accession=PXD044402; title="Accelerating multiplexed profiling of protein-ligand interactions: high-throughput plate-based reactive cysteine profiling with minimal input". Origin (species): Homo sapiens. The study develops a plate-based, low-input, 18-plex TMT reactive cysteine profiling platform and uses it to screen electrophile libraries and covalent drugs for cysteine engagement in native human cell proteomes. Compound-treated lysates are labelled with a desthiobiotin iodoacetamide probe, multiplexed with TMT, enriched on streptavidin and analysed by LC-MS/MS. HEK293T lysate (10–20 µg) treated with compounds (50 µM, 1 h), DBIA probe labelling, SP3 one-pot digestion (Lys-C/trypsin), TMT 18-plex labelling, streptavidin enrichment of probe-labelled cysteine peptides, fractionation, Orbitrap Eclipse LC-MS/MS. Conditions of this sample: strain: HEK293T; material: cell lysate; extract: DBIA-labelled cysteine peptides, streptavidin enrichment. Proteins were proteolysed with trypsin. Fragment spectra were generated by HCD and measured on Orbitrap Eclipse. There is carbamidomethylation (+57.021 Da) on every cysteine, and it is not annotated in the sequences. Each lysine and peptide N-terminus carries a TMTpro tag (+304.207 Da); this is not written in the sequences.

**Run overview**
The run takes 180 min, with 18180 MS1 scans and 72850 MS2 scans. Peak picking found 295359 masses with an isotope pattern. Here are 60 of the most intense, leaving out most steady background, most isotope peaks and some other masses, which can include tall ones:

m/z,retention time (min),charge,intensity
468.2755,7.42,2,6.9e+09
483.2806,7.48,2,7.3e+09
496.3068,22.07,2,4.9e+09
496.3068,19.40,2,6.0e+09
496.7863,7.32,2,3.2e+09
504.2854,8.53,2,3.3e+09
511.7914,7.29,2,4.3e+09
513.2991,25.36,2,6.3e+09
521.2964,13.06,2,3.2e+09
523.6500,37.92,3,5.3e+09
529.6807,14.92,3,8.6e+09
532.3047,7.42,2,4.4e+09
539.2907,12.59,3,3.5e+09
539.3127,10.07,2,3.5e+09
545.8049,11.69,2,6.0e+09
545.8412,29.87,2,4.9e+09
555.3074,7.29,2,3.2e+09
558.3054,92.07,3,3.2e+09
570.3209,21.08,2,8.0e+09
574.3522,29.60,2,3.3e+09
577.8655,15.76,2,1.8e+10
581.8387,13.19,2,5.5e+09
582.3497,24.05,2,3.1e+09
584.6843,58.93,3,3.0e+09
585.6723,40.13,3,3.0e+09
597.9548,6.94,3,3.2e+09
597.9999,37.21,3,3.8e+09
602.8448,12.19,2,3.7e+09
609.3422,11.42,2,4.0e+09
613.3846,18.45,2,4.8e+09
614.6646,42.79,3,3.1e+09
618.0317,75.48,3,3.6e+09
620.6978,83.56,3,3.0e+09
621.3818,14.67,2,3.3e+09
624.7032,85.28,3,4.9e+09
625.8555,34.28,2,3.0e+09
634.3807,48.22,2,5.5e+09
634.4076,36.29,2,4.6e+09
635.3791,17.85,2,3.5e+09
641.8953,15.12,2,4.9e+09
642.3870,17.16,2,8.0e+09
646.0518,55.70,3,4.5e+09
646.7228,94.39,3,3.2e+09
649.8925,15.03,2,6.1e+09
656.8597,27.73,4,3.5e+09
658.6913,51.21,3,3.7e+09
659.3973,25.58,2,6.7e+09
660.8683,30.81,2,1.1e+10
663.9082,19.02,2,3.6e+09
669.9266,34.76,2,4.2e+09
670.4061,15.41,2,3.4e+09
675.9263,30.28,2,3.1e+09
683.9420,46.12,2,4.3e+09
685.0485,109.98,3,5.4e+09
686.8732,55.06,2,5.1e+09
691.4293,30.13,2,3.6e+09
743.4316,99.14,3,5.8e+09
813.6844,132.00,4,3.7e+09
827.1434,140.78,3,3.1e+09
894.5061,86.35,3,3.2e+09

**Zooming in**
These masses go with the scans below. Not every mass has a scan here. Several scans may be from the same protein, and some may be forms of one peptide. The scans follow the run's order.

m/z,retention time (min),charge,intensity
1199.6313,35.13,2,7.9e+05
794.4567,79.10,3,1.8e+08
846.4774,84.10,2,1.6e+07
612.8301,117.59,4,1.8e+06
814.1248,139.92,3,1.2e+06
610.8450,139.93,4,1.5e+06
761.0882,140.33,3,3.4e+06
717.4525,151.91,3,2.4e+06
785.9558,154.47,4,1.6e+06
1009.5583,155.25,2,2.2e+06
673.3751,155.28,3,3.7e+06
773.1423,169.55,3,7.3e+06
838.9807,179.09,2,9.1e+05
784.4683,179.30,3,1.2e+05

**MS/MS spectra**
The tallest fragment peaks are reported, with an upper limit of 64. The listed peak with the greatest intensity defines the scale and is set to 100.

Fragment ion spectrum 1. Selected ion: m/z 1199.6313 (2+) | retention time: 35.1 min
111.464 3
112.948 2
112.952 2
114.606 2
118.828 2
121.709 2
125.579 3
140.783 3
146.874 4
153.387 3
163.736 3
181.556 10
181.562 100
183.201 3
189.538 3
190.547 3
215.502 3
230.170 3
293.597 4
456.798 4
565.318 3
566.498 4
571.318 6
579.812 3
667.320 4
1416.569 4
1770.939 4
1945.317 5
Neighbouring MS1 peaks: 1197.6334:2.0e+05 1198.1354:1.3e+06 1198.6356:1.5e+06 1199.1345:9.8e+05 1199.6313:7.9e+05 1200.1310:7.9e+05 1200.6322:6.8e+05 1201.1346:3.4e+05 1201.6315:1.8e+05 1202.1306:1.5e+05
Peak annotations: none made
Peptide matches: unidentified

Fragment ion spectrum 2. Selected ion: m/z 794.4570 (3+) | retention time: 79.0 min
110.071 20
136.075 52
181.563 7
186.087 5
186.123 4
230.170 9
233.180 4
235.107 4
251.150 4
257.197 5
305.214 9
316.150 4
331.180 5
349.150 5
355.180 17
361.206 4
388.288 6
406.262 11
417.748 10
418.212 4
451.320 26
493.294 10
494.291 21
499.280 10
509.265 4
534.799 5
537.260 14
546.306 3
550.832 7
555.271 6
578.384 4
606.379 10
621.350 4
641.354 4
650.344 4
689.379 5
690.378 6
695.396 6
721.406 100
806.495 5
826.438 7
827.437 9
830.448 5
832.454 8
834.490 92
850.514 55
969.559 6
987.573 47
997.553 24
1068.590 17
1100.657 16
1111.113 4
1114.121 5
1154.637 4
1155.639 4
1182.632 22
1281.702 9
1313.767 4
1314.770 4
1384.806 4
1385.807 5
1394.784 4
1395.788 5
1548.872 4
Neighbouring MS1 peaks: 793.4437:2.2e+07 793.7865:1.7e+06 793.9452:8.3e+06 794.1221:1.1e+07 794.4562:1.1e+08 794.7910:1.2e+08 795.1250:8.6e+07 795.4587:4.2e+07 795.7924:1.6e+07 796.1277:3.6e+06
Peak annotations: 451.320 is y(1) | 1182.632 is y(7) | 1281.702 is y(8) | 641.354 is y(8)++ | 1394.784 is y(9) | 987.573 is b(6) | 494.291 is b(6)++ | 1100.657 is b(7) | 550.832 is b(7)++ | 689.379 is y(9)-NH3++ | 969.559 is b(6)-H2O | 136.075 is immonium Y | 305.214 is cleaved tag | 1395.788 is y(9) isotope
Peptide matches:
- PRLGQMIVDYENPLK - favoured, 75%
From: Nck-associated protein 1 (NCKAP1, Q9Y2A7), if the peptide is right

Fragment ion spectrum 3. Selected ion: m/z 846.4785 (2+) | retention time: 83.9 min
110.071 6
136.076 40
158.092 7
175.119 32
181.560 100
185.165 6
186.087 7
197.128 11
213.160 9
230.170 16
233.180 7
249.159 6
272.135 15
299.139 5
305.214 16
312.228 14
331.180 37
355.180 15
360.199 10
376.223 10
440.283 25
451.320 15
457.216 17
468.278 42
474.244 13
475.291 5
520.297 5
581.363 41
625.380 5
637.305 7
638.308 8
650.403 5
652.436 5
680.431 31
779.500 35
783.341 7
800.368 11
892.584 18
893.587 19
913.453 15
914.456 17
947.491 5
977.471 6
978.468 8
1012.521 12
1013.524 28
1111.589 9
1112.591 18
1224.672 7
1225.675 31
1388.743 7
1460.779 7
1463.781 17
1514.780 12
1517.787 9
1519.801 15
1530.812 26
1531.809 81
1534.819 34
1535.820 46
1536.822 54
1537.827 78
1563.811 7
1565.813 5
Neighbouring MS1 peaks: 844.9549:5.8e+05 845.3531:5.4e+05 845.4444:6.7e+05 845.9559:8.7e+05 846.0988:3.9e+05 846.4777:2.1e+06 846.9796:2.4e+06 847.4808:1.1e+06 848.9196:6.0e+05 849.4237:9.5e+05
Peak annotations: 175.119 is y(1) | 360.199 is y(3) | 474.244 is y(4) | 637.305 is y(5) | 800.368 is y(6) | 913.453 is y(7) | 1012.521 is y(8) | 1111.589 is y(9) | 1224.672 is y(10) | 468.278 is b(1) | 581.363 is b(2) | 680.431 is b(3) | 779.500 is b(4) | 892.584 is b(5) | 158.092 is y(1)-NH3 | 272.135 is y(2)-NH3 | 457.216 is y(4)-NH3 | 783.341 is y(6)-NH3 | 440.283 is a(1) | 652.436 is a(3) | 312.228 is internal-LVV | 376.223 is internal-VLY | 475.291 is internal-VVLY | 136.076 is immonium Y | 305.214 is cleaved tag | 893.587 is b(5) isotope
Peptide matches:
- YLVVLYYNANR - secure, 99%
From: Splicing factor 3B subunit 6 (SF3B6, Q9Y3B4)

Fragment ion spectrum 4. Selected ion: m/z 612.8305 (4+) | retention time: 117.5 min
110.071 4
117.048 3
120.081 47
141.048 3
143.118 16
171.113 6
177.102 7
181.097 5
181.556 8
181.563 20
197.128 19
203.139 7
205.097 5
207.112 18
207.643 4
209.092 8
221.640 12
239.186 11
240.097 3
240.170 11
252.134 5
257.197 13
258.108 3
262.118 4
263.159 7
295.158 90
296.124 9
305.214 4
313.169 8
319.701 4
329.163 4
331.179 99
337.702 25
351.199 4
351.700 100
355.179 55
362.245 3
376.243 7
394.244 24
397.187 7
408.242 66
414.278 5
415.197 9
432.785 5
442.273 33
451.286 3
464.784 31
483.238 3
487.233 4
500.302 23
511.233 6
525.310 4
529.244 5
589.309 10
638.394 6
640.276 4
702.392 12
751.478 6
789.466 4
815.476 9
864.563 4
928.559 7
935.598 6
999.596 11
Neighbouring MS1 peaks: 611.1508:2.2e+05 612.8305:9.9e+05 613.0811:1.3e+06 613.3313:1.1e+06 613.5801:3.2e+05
Peak annotations: none made
Peptide matches: no reliable match

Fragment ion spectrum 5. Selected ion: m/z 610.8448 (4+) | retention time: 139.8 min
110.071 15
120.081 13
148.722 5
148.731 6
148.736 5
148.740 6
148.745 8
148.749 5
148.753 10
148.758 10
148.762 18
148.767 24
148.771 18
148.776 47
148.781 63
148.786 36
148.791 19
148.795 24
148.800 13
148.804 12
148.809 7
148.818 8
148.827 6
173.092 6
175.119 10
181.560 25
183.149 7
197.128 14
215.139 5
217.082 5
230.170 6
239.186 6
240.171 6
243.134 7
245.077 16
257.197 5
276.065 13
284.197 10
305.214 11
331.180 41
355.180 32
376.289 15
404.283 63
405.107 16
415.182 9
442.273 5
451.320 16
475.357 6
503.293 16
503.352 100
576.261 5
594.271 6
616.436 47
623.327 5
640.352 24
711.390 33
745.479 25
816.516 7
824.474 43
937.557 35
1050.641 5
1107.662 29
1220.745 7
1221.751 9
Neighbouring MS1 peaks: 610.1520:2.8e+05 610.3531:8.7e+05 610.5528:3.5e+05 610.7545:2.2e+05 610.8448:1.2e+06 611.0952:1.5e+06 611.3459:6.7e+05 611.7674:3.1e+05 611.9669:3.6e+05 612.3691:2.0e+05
Peak annotations: 175.119 is y(1) | 503.293 is y(4) | 640.352 is y(5) | 711.390 is y(6) | 824.474 is y(7) | 937.557 is y(8) | 1050.641 is y(9) | 1107.662 is y(10) | 1220.745 is y(11) | 404.283 is b(1) | 503.352 is b(2) | 616.436 is b(3) | 745.479 is b(4) | 816.516 is b(5) | 623.327 is y(5)-NH3 | 376.289 is a(1) | 475.357 is a(2) | 215.139 is internal-IE-CO | 217.082 is internal-DE-CO | 243.134 is internal-IE | 245.077 is internal-DE | 276.065 is internal-CD | 284.197 is internal-LGI | 405.107 is internal-CDE | 415.182 is internal-DELG | 110.071 is immonium H | 305.214 is cleaved tag | 1221.751 is y(11) isotope
Peptide matches:
- VVIEACDELGIILAHTNLR - secure, 99%
From: Bifunctional purine biosynthesis protein ATIC (ATIC, P31939)

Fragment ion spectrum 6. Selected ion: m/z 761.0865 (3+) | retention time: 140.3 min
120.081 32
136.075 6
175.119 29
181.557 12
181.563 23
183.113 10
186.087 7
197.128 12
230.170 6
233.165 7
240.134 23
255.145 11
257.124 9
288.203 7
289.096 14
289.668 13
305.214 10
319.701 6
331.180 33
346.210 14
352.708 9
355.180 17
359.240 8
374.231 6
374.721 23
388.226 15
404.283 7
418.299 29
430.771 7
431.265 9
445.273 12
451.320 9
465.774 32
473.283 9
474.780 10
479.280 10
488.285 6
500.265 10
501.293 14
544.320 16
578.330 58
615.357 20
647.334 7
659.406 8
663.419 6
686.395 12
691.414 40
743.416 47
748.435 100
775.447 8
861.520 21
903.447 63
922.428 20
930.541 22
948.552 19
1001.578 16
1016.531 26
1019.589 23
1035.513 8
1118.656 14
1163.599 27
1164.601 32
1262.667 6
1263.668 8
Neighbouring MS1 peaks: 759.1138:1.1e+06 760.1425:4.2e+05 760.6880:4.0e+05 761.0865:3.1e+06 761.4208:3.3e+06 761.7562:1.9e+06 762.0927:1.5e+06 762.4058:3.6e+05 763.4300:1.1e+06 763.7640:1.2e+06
Peak annotations: 175.119 is y(1) | 288.203 is y(2) | 359.240 is y(3) | 473.283 is y(4) | 544.320 is y(5) | 615.357 is y(6) | 686.395 is y(7) | 743.416 is y(8) | 903.447 is y(9) | 1016.531 is y(10) | 1163.599 is y(11) | 1262.667 is y(12) | 418.299 is b(1) | 578.330 is b(2) | 691.414 is b(3) | 748.435 is b(4) | 861.520 is b(5) | 948.552 is b(6) | 1019.589 is b(7) | 1118.656 is b(8) | 930.541 is b(6)-H2O | 1001.578 is b(7)-H2O | 663.419 is a(3) | 186.087 is internal-AN | 257.124 is internal-AAN | 289.096 is internal-CGA | 431.265 is internal-AVFL | 120.081 is immonium F | 305.214 is cleaved tag | 1164.601 is y(11) isotope | 1263.668 is y(12) isotope
Peptide matches:
- LCLGLSAVFLCGAAANAIR - secure, 99%
From: ATP-binding cassette sub-family B member 10, mitochondrial (ABCB10, Q9NRK6)

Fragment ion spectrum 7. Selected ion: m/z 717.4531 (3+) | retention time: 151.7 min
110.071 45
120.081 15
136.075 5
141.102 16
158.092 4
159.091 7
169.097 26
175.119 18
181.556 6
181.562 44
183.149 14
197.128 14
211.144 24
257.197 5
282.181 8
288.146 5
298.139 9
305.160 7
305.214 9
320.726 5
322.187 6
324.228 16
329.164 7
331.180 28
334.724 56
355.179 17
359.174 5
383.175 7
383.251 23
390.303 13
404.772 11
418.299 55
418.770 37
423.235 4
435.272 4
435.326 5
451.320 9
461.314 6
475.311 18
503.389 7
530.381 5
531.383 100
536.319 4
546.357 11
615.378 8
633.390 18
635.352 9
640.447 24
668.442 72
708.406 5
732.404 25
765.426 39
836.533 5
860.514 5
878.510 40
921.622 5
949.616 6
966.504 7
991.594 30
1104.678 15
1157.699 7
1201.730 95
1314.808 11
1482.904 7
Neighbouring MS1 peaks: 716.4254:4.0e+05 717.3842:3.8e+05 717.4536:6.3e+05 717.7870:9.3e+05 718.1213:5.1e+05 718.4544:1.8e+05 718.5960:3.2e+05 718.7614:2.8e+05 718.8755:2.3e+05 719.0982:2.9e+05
Peak annotations: 175.119 is y(1) | 322.187 is y(2) | 423.235 is y(3) | 536.319 is y(4) | 708.406 is y(6) | 765.426 is y(7) | 878.510 is y(8) | 991.594 is y(9) | 1104.678 is y(10) | 1201.730 is y(11) | 1314.808 is y(12) | 1482.904 is y(14) | 418.299 is b(1) | 531.383 is b(2) | 668.442 is b(3) | 334.724 is b(3)++ | 383.251 is b(4)++ | 836.533 is b(5) | 418.770 is b(5)++ | 949.616 is b(6) | 475.311 is b(6)++ | 158.092 is y(1)-NH3 | 305.160 is y(2)-NH3 | 390.303 is a(1) | 503.389 is a(2) | 640.447 is a(3) | 921.622 is a(6) | 141.102 is internal-PA-CO | 169.097 is internal-PA | 183.149 is internal-LP-CO | 211.144 is internal-LP | 282.181 is internal-PAL | 324.228 is internal-LPL | 110.071 is immonium H | 120.081 is immonium F | 305.214 is cleaved tag
Peptide matches:
- LLHPALPLLLGATLTFR - secure, 99%
From: TLC domain-containing protein 1 (TLCD1, Q96CP7)

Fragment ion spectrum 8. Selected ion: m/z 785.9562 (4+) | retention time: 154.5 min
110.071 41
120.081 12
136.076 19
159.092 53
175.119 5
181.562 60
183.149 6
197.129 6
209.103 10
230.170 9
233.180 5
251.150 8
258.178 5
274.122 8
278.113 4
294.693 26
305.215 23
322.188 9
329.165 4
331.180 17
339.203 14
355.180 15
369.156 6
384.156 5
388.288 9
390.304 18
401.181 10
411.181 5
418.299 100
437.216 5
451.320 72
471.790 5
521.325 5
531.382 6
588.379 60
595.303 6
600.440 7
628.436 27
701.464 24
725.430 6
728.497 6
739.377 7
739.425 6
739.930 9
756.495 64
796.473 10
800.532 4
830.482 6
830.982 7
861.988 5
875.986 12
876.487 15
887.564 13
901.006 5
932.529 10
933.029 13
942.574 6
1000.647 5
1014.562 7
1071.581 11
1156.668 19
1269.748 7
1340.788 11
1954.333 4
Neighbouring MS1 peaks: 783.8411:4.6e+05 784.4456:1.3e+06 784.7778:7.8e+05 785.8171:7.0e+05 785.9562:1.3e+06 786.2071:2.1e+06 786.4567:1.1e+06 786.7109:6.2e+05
Peak annotations: 451.320 is y(1) | 588.379 is y(2) | 294.693 is y(2)++ | 701.464 is y(3) | 800.532 is y(4) | 887.564 is y(5) | 1000.647 is y(6) | 901.006 is y(12)++ | 418.299 is b(1) | 628.436 is b(3) | 756.495 is b(4) | 942.574 is b(5) | 1156.668 is b(7) | 1269.748 is b(8) | 1340.788 is b(9) | 739.425 is b(10)++ | 875.986 is b(12)++ | 932.529 is b(13)++ | 390.304 is a(1) | 600.440 is a(3) | 728.497 is a(4) | 209.103 is internal-AH | 251.150 is internal-HL | 274.122 is internal-LC | 278.113 is internal-YN | 322.188 is internal-IAH | 339.203 is internal-PLQ | 401.181 is internal-WVD | 411.181 is internal-HLC | 437.216 is internal-DIAH | 739.377 is internal-PLQWVD | 110.071 is immonium H | 136.076 is immonium Y | 159.092 is immonium W | 305.215 is cleaved tag | 739.930 is b(10)++ isotope | 876.487 is b(12)++ isotope | 933.029 is b(13)++ isotope
Peptide matches:
- LPLQWVDIAHLCLYNLSVIHK - secure, 99%
From: Metal-response element-binding transcription factor 2 (MTF2, Q9Y483)

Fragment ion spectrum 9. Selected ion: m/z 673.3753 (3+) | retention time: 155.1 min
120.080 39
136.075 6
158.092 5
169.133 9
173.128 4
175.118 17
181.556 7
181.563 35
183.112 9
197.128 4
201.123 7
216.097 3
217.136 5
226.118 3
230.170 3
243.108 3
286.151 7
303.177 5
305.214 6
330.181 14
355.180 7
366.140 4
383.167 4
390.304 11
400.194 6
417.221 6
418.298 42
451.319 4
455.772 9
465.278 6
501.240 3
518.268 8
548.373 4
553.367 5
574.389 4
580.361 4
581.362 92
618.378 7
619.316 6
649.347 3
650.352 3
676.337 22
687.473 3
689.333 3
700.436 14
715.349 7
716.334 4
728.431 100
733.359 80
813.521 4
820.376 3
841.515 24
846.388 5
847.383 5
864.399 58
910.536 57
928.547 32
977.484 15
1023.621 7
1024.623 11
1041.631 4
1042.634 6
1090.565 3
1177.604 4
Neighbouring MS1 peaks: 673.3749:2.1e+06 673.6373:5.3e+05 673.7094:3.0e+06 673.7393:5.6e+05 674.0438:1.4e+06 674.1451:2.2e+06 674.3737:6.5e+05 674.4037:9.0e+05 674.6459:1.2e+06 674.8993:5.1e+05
Peak annotations: 175.118 is y(1) | 303.177 is y(2) | 417.221 is y(3) | 518.268 is y(4) | 619.316 is y(5) | 676.337 is y(6) | 733.359 is y(7) | 864.399 is y(8) | 977.484 is y(9) | 1090.565 is y(10) | 1177.604 is y(11) | 418.298 is b(1) | 581.362 is b(2) | 728.431 is b(3) | 841.515 is b(4) | 928.547 is b(5) | 1041.631 is b(6) | 158.092 is y(1)-NH3 | 286.151 is y(2)-NH3 | 400.194 is y(3)-NH3 | 501.240 is y(4)-NH3 | 715.349 is y(7)-H2O | 716.334 is y(7)-NH3 | 846.388 is y(8)-H2O | 910.536 is b(5)-H2O | 1023.621 is b(6)-H2O | 390.304 is a(1) | 553.367 is a(2) | 700.436 is a(3) | 813.521 is a(4) | 173.128 is internal-IS-CO | 183.112 is internal-IS-H2O | 201.123 is internal-IS | 216.097 is internal-TN | 243.108 is internal-NQ | 120.080 is immonium F | 136.075 is immonium Y | 305.214 is cleaved tag
Peptide matches:
- LYFISLLMGGTTNQR - secure, 99%
From: E3 ubiquitin-protein transferase RMND5A (RMND5A, Q9H871)

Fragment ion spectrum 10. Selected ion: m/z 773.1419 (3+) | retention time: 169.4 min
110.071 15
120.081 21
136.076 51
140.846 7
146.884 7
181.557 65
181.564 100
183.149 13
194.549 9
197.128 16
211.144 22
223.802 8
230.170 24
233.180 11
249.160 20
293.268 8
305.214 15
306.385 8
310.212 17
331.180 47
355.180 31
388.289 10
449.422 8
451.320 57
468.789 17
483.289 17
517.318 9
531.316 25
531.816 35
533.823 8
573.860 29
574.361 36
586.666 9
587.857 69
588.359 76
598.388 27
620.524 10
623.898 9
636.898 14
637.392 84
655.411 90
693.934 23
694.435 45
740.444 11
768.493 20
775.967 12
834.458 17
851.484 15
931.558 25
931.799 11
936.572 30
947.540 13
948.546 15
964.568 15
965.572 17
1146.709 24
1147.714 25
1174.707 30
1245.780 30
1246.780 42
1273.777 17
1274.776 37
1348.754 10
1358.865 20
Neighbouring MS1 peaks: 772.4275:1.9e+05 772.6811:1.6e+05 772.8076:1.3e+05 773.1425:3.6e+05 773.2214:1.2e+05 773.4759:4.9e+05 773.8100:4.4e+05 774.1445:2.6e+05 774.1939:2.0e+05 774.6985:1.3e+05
Peak annotations: 451.320 is y(1) | 598.388 is y(2) | 655.411 is y(3) | 768.493 is y(4) | 931.558 is y(5) | 851.484 is b(4) | 964.568 is b(5) | 531.316 is b(6)++ | 1174.707 is b(7) | 587.857 is b(7)++ | 1273.777 is b(8) | 637.392 is b(8)++ | 693.934 is b(9)++ | 834.458 is b(4)-NH3 | 947.540 is b(5)-NH3 | 936.572 is a(5) | 1146.709 is a(7) | 1245.780 is a(8) | 310.212 is internal-PLV | 120.081 is immonium F | 136.076 is immonium Y | 305.214 is cleaved tag | 588.359 is b(7)++ isotope | 948.546 is b(5)-NH3 isotope | 965.572 is b(5) isotope | 1147.714 is a(7) isotope | 1246.780 is a(8) isotope
Peptide matches:
- RWGFIPLVIYLGFK - secure, 99%
From: Mitochondrial import receptor subunit TOM7 homolog (TOMM7, Q9P0U1)

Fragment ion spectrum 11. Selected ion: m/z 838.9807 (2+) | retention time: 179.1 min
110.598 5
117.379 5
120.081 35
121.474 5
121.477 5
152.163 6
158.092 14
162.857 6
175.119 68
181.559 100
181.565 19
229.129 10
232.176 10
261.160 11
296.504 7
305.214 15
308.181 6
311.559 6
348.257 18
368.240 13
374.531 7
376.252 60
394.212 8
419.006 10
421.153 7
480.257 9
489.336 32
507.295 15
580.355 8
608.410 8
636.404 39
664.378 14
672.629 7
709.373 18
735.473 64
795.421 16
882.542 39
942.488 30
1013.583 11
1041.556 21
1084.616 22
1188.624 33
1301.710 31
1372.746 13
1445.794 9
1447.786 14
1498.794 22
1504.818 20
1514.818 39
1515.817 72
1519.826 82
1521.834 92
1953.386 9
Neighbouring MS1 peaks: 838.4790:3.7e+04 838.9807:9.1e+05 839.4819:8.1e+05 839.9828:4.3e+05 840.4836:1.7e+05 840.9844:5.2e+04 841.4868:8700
Peak annotations: 175.119 is y(1) | 480.257 is y(4) | 664.378 is y(6) | 795.421 is y(7) | 942.488 is y(8) | 1041.556 is y(9) | 1188.624 is y(10) | 1301.710 is y(11) | 376.252 is b(1) | 489.336 is b(2) | 636.404 is b(3) | 735.473 is b(4) | 882.542 is b(5) | 1013.583 is b(6) | 1084.616 is b(7) | 158.092 is y(1)-NH3 | 229.129 is y(2)-NH3 | 348.257 is a(1) | 608.410 is a(3) | 261.160 is internal-LF | 394.212 is internal-FVF | 507.295 is internal-LFVF | 120.081 is immonium F | 305.214 is cleaved tag
Peptide matches:
- ALFVFMALSFAR - secure, 99%
From: Nck-associated protein 1 (NCKAP1, Q9Y2A7)

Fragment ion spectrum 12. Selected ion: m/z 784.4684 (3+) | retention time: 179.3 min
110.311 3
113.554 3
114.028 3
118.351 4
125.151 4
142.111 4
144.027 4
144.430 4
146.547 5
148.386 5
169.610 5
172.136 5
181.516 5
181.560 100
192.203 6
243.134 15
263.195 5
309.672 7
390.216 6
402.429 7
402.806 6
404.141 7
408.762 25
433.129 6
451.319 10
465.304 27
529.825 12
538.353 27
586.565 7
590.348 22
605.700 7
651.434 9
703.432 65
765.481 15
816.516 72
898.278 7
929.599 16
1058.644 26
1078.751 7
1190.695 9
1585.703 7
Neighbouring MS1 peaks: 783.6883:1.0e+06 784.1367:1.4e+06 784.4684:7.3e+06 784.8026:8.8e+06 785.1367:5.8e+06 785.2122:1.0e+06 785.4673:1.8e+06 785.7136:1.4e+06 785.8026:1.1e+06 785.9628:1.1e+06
Peak annotations: 451.319 is y(1) | 538.353 is y(2) | 651.434 is y(3) | 765.481 is y(4) | 590.348 is b(3) | 703.432 is b(4) | 816.516 is b(5) | 929.599 is b(6) | 1058.644 is b(7) | 243.134 is internal-IE
Peptide matches:
- GIDIIIEMLANVNLSK - secure, 99%
From: Quinone oxidoreductase (CRYZ, Q08257)

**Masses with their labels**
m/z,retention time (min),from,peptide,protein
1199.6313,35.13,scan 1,not assigned,-
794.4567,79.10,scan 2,PRLGQMIVDYENPLK (uncertain),"NCKAP1, if the peptide is right"
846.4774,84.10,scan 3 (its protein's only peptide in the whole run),YLVVLYYNANR,SF3B6 (rests on one peptide)
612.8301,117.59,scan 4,not assigned,-
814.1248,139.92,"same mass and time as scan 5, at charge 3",VVIEACDELGIILAHTNLR,ATIC
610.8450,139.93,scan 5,VVIEACDELGIILAHTNLR,ATIC
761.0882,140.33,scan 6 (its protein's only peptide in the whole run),LCLGLSAVFLCGAAANAIR,ABCB10 (rests on one peptide)
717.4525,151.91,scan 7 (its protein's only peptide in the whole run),LLHPALPLLLGATLTFR,TLCD1 (rests on one peptide)
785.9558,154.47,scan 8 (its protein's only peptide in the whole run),LPLQWVDIAHLCLYNLSVIHK,MTF2 (rests on one peptide)
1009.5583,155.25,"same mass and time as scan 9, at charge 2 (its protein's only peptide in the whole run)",LYFISLLMGGTTNQR,RMND5A (rests on one peptide)
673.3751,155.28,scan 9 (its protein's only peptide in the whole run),LYFISLLMGGTTNQR,RMND5A (rests on one peptide)
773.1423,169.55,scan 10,RWGFIPLVIYLGFK,TOMM7
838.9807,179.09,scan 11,ALFVFMALSFAR,NCKAP1
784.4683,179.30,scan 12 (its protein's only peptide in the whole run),GIDIIIEMLANVNLSK,CRYZ (rests on one peptide)